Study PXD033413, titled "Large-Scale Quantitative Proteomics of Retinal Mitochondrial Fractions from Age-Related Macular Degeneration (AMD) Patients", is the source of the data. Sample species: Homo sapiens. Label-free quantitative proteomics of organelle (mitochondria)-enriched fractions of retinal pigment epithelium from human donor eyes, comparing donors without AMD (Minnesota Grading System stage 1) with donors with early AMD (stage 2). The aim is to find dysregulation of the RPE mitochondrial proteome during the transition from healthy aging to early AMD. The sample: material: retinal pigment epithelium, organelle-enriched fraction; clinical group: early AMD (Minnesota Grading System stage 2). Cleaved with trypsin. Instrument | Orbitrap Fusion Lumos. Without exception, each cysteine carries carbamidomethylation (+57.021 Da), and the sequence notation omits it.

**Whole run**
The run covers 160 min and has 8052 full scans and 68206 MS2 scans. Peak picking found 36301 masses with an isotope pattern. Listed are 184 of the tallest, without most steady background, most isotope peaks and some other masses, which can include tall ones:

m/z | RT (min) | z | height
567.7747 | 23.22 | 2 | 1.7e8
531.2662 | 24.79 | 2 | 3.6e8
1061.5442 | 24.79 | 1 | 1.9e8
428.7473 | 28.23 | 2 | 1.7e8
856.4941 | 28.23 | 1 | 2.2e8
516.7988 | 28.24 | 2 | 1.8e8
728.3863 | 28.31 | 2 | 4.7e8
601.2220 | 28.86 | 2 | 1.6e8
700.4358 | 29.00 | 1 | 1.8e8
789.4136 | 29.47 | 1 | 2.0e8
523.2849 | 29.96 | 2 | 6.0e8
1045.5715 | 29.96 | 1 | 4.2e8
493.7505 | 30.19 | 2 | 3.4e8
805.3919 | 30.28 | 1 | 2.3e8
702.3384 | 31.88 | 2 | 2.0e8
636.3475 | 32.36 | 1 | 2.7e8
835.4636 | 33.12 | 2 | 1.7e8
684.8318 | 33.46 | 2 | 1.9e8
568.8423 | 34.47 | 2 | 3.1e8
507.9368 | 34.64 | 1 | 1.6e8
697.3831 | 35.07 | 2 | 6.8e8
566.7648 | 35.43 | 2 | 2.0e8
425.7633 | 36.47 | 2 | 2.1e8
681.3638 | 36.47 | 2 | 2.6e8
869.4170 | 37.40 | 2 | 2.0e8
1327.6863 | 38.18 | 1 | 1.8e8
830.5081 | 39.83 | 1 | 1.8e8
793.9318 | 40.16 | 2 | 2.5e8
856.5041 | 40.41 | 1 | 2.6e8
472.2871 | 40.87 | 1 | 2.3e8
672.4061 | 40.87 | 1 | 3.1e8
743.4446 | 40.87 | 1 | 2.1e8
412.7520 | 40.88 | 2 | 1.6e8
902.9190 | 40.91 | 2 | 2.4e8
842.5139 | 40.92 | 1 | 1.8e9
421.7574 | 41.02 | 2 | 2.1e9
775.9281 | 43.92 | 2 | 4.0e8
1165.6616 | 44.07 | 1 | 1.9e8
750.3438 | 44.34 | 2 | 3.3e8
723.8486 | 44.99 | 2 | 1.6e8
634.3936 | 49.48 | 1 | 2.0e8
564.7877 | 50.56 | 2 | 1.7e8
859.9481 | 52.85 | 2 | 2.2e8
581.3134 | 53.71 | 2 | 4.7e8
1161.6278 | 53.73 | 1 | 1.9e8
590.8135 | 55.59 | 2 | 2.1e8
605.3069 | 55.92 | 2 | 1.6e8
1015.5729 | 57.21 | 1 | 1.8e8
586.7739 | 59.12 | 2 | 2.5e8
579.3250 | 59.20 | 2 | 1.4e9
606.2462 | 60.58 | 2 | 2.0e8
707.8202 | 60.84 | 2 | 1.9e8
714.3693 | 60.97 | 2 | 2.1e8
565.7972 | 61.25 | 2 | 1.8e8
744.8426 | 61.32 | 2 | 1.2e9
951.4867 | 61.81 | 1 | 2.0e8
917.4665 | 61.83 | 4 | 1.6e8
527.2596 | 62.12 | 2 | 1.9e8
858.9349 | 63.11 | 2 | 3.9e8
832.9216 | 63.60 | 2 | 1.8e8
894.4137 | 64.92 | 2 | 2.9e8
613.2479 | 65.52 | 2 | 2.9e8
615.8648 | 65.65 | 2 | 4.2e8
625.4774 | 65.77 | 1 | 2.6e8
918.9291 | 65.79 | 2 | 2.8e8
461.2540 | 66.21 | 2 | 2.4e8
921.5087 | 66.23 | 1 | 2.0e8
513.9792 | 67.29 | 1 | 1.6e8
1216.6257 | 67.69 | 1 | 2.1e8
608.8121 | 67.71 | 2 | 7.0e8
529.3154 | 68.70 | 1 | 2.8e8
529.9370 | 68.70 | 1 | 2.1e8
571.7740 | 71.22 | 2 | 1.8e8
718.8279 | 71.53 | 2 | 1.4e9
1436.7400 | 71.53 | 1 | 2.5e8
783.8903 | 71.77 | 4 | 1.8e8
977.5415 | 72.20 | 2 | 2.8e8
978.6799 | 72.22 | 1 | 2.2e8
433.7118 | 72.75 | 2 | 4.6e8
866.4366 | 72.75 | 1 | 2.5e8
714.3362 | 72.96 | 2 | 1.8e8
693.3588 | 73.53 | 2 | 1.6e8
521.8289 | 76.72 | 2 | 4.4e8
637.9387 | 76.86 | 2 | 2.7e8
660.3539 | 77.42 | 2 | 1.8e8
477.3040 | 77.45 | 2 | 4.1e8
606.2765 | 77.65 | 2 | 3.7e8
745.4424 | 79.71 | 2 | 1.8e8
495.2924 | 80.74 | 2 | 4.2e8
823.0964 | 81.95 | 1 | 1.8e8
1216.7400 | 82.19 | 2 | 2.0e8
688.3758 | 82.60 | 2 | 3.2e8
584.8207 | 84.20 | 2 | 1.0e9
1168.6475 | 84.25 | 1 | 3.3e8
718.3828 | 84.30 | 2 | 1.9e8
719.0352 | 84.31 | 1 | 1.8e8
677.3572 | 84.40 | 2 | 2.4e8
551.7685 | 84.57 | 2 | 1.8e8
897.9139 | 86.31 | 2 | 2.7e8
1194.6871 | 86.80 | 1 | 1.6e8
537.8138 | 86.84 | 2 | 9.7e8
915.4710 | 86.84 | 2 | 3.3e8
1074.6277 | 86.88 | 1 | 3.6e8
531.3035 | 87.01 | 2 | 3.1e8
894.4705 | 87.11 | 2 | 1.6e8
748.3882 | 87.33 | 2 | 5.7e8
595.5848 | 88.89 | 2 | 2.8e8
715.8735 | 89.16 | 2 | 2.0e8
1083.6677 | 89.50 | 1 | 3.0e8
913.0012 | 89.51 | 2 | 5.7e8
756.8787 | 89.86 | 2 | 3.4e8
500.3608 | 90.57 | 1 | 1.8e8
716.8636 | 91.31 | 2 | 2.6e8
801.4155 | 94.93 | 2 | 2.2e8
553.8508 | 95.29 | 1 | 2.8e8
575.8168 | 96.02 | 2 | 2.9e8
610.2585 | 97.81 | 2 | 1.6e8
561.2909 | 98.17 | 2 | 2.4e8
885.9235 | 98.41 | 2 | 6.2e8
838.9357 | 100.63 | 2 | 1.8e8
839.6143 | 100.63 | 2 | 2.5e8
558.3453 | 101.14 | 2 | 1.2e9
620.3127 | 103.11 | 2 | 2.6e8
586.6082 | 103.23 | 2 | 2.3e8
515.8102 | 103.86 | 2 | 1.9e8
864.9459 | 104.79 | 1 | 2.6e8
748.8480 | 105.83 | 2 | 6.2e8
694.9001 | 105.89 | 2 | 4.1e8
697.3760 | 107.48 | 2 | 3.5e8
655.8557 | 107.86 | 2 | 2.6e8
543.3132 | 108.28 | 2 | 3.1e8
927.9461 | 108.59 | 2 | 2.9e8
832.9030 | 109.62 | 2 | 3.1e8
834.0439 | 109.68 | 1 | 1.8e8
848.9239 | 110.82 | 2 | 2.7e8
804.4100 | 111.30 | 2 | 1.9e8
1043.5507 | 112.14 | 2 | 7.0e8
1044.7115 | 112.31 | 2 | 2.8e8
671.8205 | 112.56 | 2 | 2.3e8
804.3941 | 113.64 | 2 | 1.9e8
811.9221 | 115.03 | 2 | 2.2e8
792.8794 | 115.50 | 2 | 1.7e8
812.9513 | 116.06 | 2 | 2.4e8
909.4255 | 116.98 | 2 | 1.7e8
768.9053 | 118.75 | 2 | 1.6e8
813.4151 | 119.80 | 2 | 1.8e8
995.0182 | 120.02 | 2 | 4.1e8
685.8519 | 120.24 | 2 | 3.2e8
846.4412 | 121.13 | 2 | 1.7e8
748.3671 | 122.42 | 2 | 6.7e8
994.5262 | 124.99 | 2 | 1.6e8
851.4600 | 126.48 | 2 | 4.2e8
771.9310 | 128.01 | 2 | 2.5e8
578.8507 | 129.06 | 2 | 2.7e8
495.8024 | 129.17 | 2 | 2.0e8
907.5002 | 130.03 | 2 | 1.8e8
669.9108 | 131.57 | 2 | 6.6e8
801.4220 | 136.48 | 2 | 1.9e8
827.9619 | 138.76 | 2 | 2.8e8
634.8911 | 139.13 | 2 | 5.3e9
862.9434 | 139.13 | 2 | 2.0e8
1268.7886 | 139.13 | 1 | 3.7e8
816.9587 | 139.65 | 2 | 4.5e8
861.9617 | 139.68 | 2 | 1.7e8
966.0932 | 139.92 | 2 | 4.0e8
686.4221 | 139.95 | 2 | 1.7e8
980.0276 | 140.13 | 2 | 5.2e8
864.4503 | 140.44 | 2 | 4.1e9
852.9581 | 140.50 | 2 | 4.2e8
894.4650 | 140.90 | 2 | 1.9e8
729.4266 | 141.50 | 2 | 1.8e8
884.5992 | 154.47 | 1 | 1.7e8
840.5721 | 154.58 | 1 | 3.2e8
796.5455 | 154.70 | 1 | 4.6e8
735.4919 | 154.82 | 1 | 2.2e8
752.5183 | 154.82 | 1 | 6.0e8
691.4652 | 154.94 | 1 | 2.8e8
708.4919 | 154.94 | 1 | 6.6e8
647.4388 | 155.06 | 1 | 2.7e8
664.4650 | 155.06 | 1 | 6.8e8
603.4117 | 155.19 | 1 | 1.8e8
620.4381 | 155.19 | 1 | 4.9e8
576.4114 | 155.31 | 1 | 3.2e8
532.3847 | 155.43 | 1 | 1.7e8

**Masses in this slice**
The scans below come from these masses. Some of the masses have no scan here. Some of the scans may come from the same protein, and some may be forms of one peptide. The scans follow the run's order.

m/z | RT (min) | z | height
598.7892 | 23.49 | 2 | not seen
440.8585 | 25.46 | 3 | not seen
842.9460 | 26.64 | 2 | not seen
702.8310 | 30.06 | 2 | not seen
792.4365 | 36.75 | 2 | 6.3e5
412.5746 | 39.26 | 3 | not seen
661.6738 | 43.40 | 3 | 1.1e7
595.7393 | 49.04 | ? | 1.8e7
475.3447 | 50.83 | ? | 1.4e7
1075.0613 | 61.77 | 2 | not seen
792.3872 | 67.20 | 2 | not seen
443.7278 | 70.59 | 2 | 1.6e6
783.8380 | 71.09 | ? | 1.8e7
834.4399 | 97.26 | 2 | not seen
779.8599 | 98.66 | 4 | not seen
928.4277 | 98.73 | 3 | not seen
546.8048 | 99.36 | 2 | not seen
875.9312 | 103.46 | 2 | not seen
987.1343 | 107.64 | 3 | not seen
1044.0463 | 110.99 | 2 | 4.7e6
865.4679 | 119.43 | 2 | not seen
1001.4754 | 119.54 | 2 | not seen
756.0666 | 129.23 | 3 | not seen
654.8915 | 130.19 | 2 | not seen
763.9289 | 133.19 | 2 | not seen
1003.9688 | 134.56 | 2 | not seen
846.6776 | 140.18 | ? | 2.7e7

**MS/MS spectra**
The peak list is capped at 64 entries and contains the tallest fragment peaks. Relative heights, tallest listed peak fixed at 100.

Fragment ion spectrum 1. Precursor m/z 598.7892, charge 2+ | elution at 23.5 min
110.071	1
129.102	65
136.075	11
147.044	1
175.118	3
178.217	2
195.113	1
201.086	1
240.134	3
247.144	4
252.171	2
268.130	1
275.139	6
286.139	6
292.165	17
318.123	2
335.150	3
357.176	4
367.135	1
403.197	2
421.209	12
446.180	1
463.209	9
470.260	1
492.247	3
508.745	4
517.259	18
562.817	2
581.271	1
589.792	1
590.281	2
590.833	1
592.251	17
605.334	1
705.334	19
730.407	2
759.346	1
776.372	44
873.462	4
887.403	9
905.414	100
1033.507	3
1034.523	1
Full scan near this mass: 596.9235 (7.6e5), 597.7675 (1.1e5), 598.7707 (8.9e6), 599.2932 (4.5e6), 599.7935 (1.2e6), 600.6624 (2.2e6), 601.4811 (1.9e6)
Sequence: YKEALEQCR (secure)
From: Antigen peptide transporter 2 (TAP2, Q03519)
Annotated peaks:
ion	m/z
Y immonium	136.075
y1	175.118
EA internal	201.086
b2-NH3	275.139
b2	292.165
y2-NH3	318.123
y2	335.150
b3-H2O	403.197
b3	421.209
y3-NH3	446.180
y3	463.209
b4	492.247
y8-NH3(2+)	508.745
y8(2+)	517.259
p-NH3(2+)	590.281
y4	592.251
b5	605.334
y5	705.334
y6-NH3	759.346
y6	776.372
y7-H2O	887.403
y7	905.414
y8	1033.507

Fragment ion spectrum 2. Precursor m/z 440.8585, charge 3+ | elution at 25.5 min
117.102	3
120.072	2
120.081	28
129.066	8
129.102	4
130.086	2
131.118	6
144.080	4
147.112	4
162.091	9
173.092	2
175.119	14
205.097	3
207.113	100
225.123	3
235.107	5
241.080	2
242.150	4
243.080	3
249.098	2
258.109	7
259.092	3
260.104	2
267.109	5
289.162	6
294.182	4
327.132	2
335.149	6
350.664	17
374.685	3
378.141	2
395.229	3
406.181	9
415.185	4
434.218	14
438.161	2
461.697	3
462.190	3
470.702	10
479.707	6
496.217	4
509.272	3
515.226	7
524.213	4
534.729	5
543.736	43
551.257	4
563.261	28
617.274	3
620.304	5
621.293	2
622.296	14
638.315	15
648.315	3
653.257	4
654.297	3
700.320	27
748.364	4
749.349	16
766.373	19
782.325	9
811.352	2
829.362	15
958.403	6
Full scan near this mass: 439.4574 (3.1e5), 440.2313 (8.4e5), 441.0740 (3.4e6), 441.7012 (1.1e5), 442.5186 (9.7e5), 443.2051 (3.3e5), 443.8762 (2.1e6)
Sequence: SFGAEEHEVCR (secure)
From: Antigen peptide transporter 2 (TAP2, Q03519)
Annotated peaks:
ion	m/z
F immonium	120.081
GA internal	129.066
y1	175.119
FG internal	205.097
a2	207.113
b2	235.107
EE-H2O internal	241.080
EH-H2O internal	249.098
GAE internal	258.109
EE internal	259.092
EH internal	267.109
y2	335.149
y5(2+)	350.664
y6-H2O(2+)	406.181
y6(2+)	415.185
y3	434.218
y7-H2O(2+)	470.702
y7(2+)	479.707
y8(2+)	515.226
y9-H2O(2+)	534.729
y9(2+)	543.736
y4	563.261
y10(2+)	617.274
y5	700.320
y6-H2O	811.352
y6	829.362
y7	958.403
Likely also present: IQENTFK (2+), giving y1 147.112, b2 242.150, y2 294.182, y3 395.229, y4 509.272, y5 638.315, y6 766.373

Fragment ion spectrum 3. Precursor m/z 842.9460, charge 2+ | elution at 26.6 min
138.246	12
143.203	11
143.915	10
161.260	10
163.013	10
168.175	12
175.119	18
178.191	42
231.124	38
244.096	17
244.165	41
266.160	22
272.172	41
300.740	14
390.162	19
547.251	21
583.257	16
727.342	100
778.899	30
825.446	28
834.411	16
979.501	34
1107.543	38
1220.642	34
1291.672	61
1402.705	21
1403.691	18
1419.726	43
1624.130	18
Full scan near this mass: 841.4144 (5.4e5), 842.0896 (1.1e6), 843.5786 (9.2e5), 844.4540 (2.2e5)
Sequence: KHQALQAEIAGHEPR (secure)
From: Spectrin alpha chain, non-erythrocytic 1 (SPTAN1, Q13813)
Annotated peaks:
ion	m/z
y1	175.119
b2	266.160
y2	272.172
y14(2+)	778.899
y9	979.501
y10	1107.543
y11	1220.642
y12	1291.672
y13-NH3	1402.705
y13	1419.726

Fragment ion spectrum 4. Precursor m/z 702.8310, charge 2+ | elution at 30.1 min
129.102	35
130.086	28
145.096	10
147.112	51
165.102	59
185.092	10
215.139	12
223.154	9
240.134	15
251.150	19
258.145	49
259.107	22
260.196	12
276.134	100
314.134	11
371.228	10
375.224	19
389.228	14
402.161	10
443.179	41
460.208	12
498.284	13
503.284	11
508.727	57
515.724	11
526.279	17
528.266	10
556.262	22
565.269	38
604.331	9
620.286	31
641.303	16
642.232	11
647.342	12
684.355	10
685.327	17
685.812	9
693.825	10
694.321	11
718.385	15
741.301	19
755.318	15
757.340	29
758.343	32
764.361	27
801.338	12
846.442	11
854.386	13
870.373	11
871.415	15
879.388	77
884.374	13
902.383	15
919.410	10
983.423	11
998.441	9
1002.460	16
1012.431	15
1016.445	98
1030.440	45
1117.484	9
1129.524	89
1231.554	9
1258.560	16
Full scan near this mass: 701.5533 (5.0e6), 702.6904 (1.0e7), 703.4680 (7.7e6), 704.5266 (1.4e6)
Sequence: FQLHDCTQVEK (secure)
From: Receptor-type tyrosine-protein phosphatase C (PTPRC, P08575)
Annotated peaks:
ion	m/z
y1-H2O	129.102
y1-NH3	130.086
y1	147.112
LH-CO internal	223.154
LH internal	251.150
y2-H2O	258.145
b2-NH3	259.107
b2	276.134
y3	375.224
b7-NH3(2+)	443.179
a4	498.284
y4	503.284
y8(2+)	508.727
b8(2+)	515.724
b4	526.279
y5	604.331
b5	641.303
p-H2O(2+)	693.825
p-NH3(2+)	694.321
y6	764.361
b6	801.338
y7	879.388
b7-H2O	884.374
b7	902.383
y8-H2O	998.441
b8-H2O	1012.431
y8	1016.445
b8	1030.440
b10	1258.560
Likely also present: TANDMIHAENMR (2+), giving b4 402.161, y5 620.286, y6 757.340, b8 854.386, b9 983.423

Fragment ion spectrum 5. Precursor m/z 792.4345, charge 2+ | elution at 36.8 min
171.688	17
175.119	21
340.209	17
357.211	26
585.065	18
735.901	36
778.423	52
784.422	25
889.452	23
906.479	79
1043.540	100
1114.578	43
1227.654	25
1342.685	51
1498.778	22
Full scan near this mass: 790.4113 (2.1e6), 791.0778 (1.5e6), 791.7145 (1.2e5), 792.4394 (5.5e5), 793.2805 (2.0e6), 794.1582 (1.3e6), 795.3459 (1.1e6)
Sequence: IKDLAHQFTQVQR (secure)
From: ADP-ribosyl cyclase/cyclic ADP-ribose hydrolase 1 (CD38, P28907)
Annotated peaks:
ion	m/z
y1	175.119
b3	357.211
y12(2+)	735.901
y6	778.423
y7-NH3	889.452
y7	906.479
y8	1043.540
y9	1114.578
y10	1227.654
y11	1342.685

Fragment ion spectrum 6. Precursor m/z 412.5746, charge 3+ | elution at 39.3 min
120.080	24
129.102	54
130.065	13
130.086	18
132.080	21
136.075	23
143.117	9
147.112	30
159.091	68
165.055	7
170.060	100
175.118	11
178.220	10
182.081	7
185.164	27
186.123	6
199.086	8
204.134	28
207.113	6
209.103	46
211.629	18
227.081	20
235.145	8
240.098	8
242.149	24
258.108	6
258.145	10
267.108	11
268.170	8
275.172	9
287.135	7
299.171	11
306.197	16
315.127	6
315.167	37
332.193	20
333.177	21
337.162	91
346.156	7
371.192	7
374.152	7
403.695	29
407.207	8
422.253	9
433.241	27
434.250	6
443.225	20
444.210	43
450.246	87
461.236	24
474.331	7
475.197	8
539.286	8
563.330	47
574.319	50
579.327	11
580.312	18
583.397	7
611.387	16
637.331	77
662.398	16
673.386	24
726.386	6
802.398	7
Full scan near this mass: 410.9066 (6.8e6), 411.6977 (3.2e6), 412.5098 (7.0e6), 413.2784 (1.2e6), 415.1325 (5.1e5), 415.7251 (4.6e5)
Sequence: AHQILVLQEGK (secure)
From: Antigen peptide transporter 2 (TAP2, Q03519)
Annotated peaks:
ion	m/z
y1-H2O	129.102
y1-NH3	130.086
y1	147.112
y2-H2O	186.123
y2	204.134
b2	209.103
QE-H2O internal	240.098
QI internal	242.149
QE internal	258.108
QEG internal	315.127
y3-H2O	315.167
y3	333.177
b3	337.162
LQE internal	371.192
a4	422.253
y4-H2O	443.225
y4-NH3	444.210
b4	450.246
y4	461.236
b5	563.330
y5	574.319
b6	662.398
y6	673.386

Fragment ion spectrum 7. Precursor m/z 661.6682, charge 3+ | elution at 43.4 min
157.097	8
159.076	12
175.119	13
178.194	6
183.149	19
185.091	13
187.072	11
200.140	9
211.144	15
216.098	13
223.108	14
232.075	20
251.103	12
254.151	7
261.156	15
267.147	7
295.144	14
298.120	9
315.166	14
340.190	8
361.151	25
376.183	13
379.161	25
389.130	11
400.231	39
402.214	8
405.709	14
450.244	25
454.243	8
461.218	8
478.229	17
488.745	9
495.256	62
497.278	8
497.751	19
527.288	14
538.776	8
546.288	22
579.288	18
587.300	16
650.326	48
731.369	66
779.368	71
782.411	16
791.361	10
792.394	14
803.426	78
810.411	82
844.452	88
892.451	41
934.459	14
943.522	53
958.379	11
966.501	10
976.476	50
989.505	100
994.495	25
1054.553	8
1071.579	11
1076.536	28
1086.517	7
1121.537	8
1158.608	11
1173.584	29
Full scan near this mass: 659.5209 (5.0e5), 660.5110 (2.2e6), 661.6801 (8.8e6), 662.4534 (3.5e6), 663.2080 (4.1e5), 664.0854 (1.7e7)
Sequence: KRDPPSEPSPLEAEFQR (secure)
From: Receptor-type tyrosine-protein phosphatase C (PTPRC, P08575)
Annotated peaks:
ion	m/z
PS-CO internal	157.097
y1	175.119
PL-CO internal	183.149
PS internal	185.091
PL internal	211.144
PLE internal	340.190
b3	400.231
b7(2+)	405.709
y3	450.244
b9-H2O(2+)	488.745
y8(2+)	495.256
b4	497.278
b9(2+)	497.751
y9(2+)	538.776
y4	579.288
y10(2+)	587.300
y5	650.326
y6	779.368
a7	782.411
y14(2+)	792.394
b7	810.411
y7	892.451
a9	966.501
b9-H2O	976.476
y8	989.505
b9	994.495
y9	1076.536
y10	1173.584

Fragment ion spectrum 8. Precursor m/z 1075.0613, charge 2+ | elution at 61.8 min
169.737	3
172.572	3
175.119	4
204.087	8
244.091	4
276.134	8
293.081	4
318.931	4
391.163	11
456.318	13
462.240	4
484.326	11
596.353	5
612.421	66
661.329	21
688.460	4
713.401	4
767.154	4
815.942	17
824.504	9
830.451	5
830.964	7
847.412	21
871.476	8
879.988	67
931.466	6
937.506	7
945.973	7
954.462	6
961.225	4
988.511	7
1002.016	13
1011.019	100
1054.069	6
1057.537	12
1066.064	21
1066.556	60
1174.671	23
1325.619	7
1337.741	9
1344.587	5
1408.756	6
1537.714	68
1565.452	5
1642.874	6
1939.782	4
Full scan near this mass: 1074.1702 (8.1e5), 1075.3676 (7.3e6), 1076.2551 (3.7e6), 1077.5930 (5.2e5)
Sequence: FQDVSFAYPNRPDRPVLK (secure)
From: Antigen peptide transporter 2 (TAP2, Q03519)
Annotated peaks:
ion	m/z
QD internal	244.091
b2	276.134
b3	391.163
y4	456.318
y10(2+)	596.353
y5	612.421
y12(2+)	713.401
y7	824.504
y14(2+)	830.451
b14(2+)	847.412
y15-NH3(2+)	871.476
y15(2+)	879.988
y16(2+)	937.506
b17(2+)	1002.016
p-H2O(2+)	1066.064
p-NH3(2+)	1066.556
y10-NH3	1174.671
b11	1325.619
y11-NH3	1337.741
y12-NH3	1408.756
b13	1537.714
y14-NH3	1642.874

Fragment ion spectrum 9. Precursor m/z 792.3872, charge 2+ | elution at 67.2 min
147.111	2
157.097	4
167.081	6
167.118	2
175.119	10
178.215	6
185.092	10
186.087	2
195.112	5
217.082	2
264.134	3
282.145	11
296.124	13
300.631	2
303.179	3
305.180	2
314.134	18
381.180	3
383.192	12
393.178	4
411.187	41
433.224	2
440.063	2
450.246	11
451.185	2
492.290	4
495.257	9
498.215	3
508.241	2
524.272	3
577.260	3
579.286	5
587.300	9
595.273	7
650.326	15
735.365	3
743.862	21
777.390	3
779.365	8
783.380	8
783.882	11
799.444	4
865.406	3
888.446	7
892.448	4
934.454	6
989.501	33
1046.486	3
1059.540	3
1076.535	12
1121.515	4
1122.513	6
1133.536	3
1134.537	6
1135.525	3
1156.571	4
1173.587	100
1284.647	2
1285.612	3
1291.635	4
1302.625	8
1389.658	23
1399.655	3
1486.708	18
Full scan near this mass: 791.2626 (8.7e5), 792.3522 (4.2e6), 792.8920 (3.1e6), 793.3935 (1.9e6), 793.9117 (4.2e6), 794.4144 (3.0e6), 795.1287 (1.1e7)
Relative to scan 7, this peptide measures about 399.22 Da lighter. The peaks in common include scan 7's y5, y6, y7, y8, y8(2+), y9, y10 and y10(2+). Moved by the same mass: scan 7's b7 to 411.187 (b4 here), b9 to 595.273 (b6 here).
Sequence: PPSEPSPLEAEFQR (secure)
From: Receptor-type tyrosine-protein phosphatase C (PTPRC, P08575)
Annotated peaks:
ion	m/z
PS-CO internal	157.097
PS-H2O internal	167.081
a2	167.118
y1	175.119
PS internal	185.092
b2	195.112
SE internal	217.082
b3-H2O	264.134
b3	282.145
PSE-H2O internal	296.124
y2	303.179
PSE internal	314.134
a4	383.192
b4-H2O	393.178
b4	411.187
y3-NH3	433.224
y3	450.246
y8(2+)	495.257
PSEPS internal	498.215
b5	508.241
PSPLE internal	524.272
b6-H2O	577.260
y4	579.286
y10(2+)	587.300
b6	595.273
y5	650.326
y13(2+)	743.862
y6	779.365
p-H2O(2+)	783.380
p-NH3(2+)	783.882
y7	892.448
b9	934.454
y8	989.501
y9	1076.535
b11	1134.537
y10-NH3	1156.571
y10	1173.587
y11-NH3	1285.612
y11	1302.625
y12	1389.658
y13	1486.708

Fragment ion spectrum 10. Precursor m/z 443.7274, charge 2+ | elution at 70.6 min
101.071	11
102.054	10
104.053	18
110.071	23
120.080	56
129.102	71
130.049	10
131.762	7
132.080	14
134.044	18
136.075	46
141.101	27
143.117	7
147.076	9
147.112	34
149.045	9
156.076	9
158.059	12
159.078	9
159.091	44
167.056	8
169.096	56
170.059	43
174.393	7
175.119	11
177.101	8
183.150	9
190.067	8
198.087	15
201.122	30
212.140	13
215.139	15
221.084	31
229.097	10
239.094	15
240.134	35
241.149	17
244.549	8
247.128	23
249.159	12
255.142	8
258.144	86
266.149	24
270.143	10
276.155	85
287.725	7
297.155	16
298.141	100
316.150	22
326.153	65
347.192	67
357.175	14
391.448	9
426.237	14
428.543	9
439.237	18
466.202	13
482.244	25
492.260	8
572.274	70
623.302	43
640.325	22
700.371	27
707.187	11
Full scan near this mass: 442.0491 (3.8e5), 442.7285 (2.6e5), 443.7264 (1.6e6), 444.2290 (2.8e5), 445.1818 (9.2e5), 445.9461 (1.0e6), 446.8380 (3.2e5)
Sequence: unknown

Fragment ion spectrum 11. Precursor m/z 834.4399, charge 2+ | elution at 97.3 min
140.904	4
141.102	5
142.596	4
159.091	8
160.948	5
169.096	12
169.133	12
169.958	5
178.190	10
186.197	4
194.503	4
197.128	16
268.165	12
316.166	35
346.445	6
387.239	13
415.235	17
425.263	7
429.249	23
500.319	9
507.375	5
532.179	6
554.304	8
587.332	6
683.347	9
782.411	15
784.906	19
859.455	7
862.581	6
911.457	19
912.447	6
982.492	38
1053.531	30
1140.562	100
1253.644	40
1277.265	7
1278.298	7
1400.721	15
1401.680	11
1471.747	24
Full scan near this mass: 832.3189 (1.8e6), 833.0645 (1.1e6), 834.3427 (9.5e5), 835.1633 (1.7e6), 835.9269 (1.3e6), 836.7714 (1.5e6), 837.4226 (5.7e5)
Sequence: VPAFLSAAEVEEHLR (secure)
From: Ketimine reductase mu-crystallin (CRYM, Q14894)
Annotated peaks:
ion	m/z
PA-CO internal	141.102
PA internal	169.096
a2	169.133
b2	197.128
b3	268.165
PAF internal	316.166
a4	387.239
b4	415.235
y3	425.263
PAFL internal	429.249
y4	554.304
y5	683.347
y6	782.411
y14(2+)	784.906
y7	911.457
y8	982.492
y9	1053.531
y10	1140.562
y11	1253.644
y12	1400.721
y13	1471.747

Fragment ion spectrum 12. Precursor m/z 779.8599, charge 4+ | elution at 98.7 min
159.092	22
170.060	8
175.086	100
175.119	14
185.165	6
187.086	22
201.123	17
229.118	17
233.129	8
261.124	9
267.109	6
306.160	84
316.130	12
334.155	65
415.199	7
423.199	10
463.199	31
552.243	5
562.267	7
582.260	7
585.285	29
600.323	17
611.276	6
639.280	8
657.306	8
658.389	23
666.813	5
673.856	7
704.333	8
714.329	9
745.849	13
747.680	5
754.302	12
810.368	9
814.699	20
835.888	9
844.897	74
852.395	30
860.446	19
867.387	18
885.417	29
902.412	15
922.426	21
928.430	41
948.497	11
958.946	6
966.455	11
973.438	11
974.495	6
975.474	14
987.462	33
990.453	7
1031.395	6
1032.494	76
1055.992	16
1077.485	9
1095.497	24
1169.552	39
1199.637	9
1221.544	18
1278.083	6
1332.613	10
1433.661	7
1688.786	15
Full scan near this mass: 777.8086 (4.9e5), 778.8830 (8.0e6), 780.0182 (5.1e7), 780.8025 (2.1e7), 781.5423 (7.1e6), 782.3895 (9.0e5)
Sequence: FWEVISDEHGIDPTGTYHGDSDLQLER (secure)
From: Tubulin beta-4B chain (TUBB4B, P68371) (or a close relative)
Annotated peaks:
ion	m/z
W immonium	159.092
y1	175.119
IS internal	201.123
EV internal	229.118
EH internal	267.109
a2	306.160
WE internal	316.130
b2	334.155
WEV internal	415.199
HGID internal	423.199
b3	463.199
b4	562.267
y10(2+)	585.285
b11(2+)	657.306
y5	658.389
y11(2+)	666.813
y19(3+)	704.333
y13(2+)	745.849
y22(3+)	814.699
y15-H2O(2+)	835.888
y15(2+)	844.897
y23(3+)	852.395
y7	860.446
y24(3+)	885.417
y16(2+)	902.412
y25(3+)	928.430
y17(2+)	958.946
y8	975.474
y18(2+)	987.462
y26(3+)	990.453
y9	1032.494
y19(2+)	1055.992
y10	1169.552
y22(2+)	1221.544
y23(2+)	1278.083
y11	1332.613
y12	1433.661
y15	1688.786

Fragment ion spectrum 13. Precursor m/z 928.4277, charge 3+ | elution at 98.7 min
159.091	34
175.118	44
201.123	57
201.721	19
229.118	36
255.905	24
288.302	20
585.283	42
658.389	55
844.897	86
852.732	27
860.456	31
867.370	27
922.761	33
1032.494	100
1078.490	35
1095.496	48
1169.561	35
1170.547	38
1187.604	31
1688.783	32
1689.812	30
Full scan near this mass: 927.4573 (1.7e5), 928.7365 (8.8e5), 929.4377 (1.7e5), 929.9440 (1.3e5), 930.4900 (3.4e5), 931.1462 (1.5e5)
Relative to scan 12, this peptide measures about 333.15 Da lighter. Shared peaks include that scan's y1, y5, y7, y9, y10, y10(2+), y15 and y15(2+). Moved by the same mass: that scan's b4 to 229.118 (b2 here).
Sequence: EVISDEHGIDPTGTYHGDSDLQLER (probable)
From: Tubulin beta-4B chain (TUBB4B, P68371) (or a close relative)
Annotated peaks:
ion	m/z
y1	175.118
a2	201.123
b2	229.118
y10(2+)	585.283
y5	658.389
y15(2+)	844.897
y7	860.456
b8	867.370
p-NH3(3+)	922.761
y9	1032.494
b10	1095.496
y10	1169.561
y15	1688.783

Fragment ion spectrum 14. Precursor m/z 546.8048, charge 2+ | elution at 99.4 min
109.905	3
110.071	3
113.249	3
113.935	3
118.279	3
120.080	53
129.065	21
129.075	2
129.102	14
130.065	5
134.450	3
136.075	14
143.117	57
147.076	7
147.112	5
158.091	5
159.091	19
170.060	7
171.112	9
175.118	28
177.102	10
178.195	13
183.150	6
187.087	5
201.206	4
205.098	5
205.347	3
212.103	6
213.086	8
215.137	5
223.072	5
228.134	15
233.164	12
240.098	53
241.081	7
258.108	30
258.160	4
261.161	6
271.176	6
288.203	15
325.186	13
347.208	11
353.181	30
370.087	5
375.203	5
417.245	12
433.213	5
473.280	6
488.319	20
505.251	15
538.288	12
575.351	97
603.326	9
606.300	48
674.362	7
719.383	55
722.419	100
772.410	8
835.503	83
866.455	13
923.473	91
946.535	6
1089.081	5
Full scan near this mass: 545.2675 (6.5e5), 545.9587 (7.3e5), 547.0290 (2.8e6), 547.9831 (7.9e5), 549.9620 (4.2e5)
Sequence: EQLFSSLLR (secure)
From: Antigen peptide transporter 2 (TAP2, Q03519)
Annotated peaks:
ion	m/z
F immonium	120.080
y1-NH3	158.091
y1	175.118
LF-CO internal	233.164
b2-H2O	240.098
b2-NH3	241.081
b2	258.108
LF internal	261.161
y2-NH3	271.176
y2	288.203
b3-H2O	353.181
y8-H2O(2+)	473.280
y4	488.319
p-NH3(2+)	538.288
y5	575.351
y6	722.419
y7	835.503
y8-NH3	946.535
Likely also present: GIGFLTSGWR (2+), giving b2 171.112, b3 228.134, b4 375.203, y4 505.251, y5 606.300, y6 719.383, y7 866.455, y8 923.473

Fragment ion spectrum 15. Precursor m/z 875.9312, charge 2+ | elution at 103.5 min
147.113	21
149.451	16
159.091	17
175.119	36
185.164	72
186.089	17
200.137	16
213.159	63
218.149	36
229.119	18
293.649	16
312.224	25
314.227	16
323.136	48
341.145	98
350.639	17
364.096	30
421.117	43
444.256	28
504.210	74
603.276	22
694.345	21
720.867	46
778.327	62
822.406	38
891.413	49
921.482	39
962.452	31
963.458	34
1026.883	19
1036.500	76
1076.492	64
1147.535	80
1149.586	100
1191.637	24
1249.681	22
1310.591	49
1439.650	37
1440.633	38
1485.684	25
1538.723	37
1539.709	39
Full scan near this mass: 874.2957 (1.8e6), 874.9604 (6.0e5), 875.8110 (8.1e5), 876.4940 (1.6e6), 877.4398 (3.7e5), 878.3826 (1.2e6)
Sequence: LVVEYANAICQWER (secure)
From: Monoacylglycerol lipase ABHD2 (ABHD2, P08910)
Annotated peaks:
ion	m/z
W immonium	159.091
y1	175.119
a2	185.164
b2	213.159
b3	312.224
y5	778.327
y6	891.413
y7	962.452
y7 iso1	963.458
y8	1076.492
y9	1147.535
y10	1310.591
y11	1439.650

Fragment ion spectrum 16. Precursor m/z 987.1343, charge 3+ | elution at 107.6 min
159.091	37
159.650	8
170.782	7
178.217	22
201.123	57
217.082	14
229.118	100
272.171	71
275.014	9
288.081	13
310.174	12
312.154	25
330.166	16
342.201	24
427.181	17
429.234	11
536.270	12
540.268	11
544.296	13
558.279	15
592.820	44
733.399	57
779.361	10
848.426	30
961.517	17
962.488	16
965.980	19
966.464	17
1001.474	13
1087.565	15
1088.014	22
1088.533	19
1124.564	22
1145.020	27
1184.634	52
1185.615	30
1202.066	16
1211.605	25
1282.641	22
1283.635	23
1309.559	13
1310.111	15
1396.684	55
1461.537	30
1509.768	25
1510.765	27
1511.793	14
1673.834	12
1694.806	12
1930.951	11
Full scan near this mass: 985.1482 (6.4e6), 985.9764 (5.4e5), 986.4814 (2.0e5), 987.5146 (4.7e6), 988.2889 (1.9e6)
Sequence: VELSEIN(+0.98)GDAGSNYINASYIDGFKEPR (outside chance) or VELSEINGDAGSN(+0.98)YINASYIDGFKEPR (outside chance)
From: Receptor-type tyrosine-protein phosphatase C (PTPRC, P08575), if the peptide is right
Annotated peaks for the first candidate:
ion	m/z
a2	201.123
SE internal	217.082
b2	229.118
y2	272.171
N(+0.98)GD internal	288.081
ELS-H2O internal	312.154
ELS internal	330.166
b3	342.201
b4	429.234
b5-H2O	540.268
b5	558.279
y6	733.399
y7	848.426
y8	961.517
y17(2+)	965.980
y18(2+)	1001.474
y9	1124.564
y21(2+)	1145.020
y10	1211.605
y11	1282.641
y11 iso1	1283.635
y12	1396.684
y13	1509.768
y13 iso1	1510.765
y17	1930.951

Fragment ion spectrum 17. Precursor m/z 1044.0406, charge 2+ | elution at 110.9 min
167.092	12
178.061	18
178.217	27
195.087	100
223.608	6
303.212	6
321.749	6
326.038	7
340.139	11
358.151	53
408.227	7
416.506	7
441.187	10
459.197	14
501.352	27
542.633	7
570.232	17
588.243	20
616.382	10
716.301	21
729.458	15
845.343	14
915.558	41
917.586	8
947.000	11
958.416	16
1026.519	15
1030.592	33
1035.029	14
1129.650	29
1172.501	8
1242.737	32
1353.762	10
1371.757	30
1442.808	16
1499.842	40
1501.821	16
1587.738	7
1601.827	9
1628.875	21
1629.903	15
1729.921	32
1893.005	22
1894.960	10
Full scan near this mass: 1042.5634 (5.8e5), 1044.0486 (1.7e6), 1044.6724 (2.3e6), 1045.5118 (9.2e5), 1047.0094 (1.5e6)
Sequence: GHYTEGAELVDSVLDVVRK (secure)
From: Tubulin beta-4B chain (TUBB4B, P68371) (or a close relative)
Annotated peaks:
ion	m/z
a2	167.092
b2	195.087
y2	303.212
b3-H2O	340.139
b3	358.151
b4-H2O	441.187
b4	459.197
y4	501.352
b5-H2O	570.232
b5	588.243
y5	616.382
b7	716.301
y6	729.458
b8	845.343
y8	915.558
y17(2+)	947.000
b9	958.416
y9	1030.592
p-H2O(2+)	1035.029
y10	1129.650
b11	1172.501
y11	1242.737
y12-H2O	1353.762
y12	1371.757
y13	1442.808
y14	1499.842
y15	1628.875
y16	1729.921
y17	1893.005

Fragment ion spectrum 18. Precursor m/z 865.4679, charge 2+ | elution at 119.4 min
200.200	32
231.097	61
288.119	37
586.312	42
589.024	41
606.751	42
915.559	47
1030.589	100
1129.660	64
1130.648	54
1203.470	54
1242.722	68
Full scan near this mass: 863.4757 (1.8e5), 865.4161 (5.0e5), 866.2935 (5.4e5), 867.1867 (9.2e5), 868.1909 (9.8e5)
Compared with scan 17, this peptide measures about 357.15 Da lighter. Recurring here: scan 17's y8, y9 and y10. Shifted by that mass: scan 17's b5 to 231.097 (b2 here).
Sequence: TEGAELVDSVLDVVRK (probable)
From: Tubulin beta-4B chain (TUBB4B, P68371) (or a close relative)
Annotated peaks:
ion	m/z
b2	231.097
b3	288.119
y8	915.559
y9	1030.589
y10	1129.660

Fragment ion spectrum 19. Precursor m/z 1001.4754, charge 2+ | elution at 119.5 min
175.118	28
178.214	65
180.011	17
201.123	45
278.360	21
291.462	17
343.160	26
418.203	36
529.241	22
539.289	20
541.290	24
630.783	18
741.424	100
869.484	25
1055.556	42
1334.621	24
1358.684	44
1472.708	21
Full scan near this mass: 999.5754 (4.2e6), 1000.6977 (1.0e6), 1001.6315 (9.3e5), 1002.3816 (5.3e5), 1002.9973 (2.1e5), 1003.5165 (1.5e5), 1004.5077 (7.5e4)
Sequence: no reliable match
Some peaks fit a peptide that may have been co-isolated: DINWDSSQWQPLIQDR (2+), giving y1 175.118, b3 343.160, y3 418.203, b4 529.241, y6 741.424, y7 869.484, y12 1472.708

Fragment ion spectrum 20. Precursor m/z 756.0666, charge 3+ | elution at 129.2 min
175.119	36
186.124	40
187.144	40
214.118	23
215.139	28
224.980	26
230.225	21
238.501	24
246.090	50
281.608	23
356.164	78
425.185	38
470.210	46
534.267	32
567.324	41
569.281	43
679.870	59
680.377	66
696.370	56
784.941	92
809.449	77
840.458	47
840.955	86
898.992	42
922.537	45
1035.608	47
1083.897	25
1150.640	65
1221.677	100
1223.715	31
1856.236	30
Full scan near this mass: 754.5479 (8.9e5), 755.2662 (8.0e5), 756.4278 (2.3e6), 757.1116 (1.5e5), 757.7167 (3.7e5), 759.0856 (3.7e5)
Sequence: (-17.03)-QLMNVEPIHADILLETYKR (secure)
From: Receptor-type tyrosine-protein phosphatase C (PTPRC, P08575)
Annotated peaks:
ion	m/z
y1	175.119
NV-CO internal	186.124
NV internal	214.118
MN internal	246.090
b3	356.164
b4	470.210
PIHAD internal	534.267
y4	567.324
b5	569.281
y11(2+)	679.870
y11(2+) iso1	680.377
y5	696.370
y13(2+)	784.941
y6	809.449
y14-H2O(2+)	840.458
y14-NH3(2+)	840.955
y15(2+)	898.992
y7	922.537
y8	1035.608
y9	1150.640
y10	1221.677

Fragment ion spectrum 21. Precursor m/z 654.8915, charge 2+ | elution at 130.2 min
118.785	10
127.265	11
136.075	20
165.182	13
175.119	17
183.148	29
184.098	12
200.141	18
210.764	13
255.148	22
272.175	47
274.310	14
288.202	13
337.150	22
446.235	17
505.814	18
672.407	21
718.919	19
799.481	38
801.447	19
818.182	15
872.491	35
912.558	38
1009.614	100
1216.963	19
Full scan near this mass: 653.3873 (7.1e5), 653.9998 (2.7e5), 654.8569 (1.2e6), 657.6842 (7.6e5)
Sequence: WLPLNANVLLR (secure)
From: Antigen peptide transporter 2 (TAP2, Q03519)
Annotated peaks:
ion	m/z
y1	175.119
a2	272.175
y2	288.202
y7	799.481
y8	912.558
y9	1009.614

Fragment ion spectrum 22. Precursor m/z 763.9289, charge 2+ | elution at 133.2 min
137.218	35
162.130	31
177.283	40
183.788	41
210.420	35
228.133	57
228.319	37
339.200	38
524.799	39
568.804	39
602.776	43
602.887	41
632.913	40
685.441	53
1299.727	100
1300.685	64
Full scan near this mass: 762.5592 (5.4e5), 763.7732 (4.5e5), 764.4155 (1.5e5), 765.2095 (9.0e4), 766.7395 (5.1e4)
Sequence: VQADSLEVVLANLR (uncertain)
From: Protocadherin-15 (PCDH15, Q96QU1), if the peptide is right
Annotated peaks:
ion	m/z
b2	228.133
y6	685.441
y12	1299.727

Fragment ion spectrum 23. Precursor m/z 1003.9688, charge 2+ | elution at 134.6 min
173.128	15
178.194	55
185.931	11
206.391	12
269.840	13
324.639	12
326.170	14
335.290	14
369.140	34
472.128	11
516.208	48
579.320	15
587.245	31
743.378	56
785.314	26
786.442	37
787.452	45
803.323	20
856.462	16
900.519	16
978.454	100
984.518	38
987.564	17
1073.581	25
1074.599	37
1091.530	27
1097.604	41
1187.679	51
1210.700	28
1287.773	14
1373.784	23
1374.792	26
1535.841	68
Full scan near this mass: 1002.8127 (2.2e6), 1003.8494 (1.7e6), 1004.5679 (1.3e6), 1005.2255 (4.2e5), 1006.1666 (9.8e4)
Sequence: (-17.03)-QQEFADTLLPDSEAFQGK (probable)
From: DnaJ homolog subfamily C member 16 (DNAJC16, Q9Y2G8)
Annotated peaks:
ion	m/z
LPD internal	326.170
b3	369.140
b4	516.208
b5	587.245
b7-H2O	785.314
b7	803.323
y9	978.454
y10	1091.530

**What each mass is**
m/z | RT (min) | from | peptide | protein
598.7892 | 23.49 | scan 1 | YKEALEQCR | TAP2
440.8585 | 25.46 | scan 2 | SFGAEEHEVCR | TAP2
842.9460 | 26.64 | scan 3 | KHQALQAEIAGHEPR | SPTAN1
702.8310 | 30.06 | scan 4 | FQLHDCTQVEK | PTPRC
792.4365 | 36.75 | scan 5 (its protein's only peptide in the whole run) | IKDLAHQFTQVQR | CD38 (rests on one peptide)
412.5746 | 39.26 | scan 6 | AHQILVLQEGK | TAP2
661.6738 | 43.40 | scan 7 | KRDPPSEPSPLEAEFQR | PTPRC
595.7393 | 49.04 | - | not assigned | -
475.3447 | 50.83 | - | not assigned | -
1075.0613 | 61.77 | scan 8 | FQDVSFAYPNRPDRPVLK | TAP2
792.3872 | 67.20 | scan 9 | PPSEPSPLEAEFQR | PTPRC
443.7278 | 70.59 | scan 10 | not assigned | -
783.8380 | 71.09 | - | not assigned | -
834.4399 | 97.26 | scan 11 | VPAFLSAAEVEEHLR | CRYM
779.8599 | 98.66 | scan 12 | FWEVISDEHGIDPTGTYHGDSDLQLER | TUBB4B (or a close relative)
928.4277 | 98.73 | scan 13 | EVISDEHGIDPTGTYHGDSDLQLER | TUBB4B (or a close relative)
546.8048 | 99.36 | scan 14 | EQLFSSLLR | TAP2
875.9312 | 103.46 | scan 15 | LVVEYANAICQWER | ABHD2
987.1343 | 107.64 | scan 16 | VELSEIN(+0.98)GDAGSNYINASYIDGFKEPR (only a guess) | PTPRC, if the peptide is right
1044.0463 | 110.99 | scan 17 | GHYTEGAELVDSVLDVVRK | TUBB4B (or a close relative)
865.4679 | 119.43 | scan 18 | TEGAELVDSVLDVVRK | TUBB4B (or a close relative)
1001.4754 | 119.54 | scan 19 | not assigned | -
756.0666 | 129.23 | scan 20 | (-17.03)-QLMNVEPIHADILLETYKR | PTPRC
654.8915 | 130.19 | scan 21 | WLPLNANVLLR | TAP2
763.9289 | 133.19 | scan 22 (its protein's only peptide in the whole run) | VQADSLEVVLANLR (uncertain) | PCDH15, if the peptide is right (rests on one peptide)
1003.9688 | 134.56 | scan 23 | (-17.03)-QQEFADTLLPDSEAFQGK | DNAJC16
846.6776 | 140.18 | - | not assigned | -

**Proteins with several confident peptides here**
- Scans 1, 2, 6, 8, 14 and 21: 6 peptides of Antigen peptide transporter 2 (TAP2, Q03519). These scans cover residues 227-235, 263-273, 344-363, 470-487 and 669-679 of its 686 residues.
- Scans 4, 7, 9 and 20: 4 peptides of Receptor-type tyrosine-protein phosphatase C (PTPRC, P08575). These scans cover residues 306-316, 626-644 and 934-950 of its 1306 residues. Scan 16 may belong here too.
- Scans 12, 13, 17 and 18: 4 peptides of Tubulin beta-4B chain (TUBB4B, P68371). These scans cover residues 20-46 and 104-122 of its 445 residues. Each could also come from a close relative.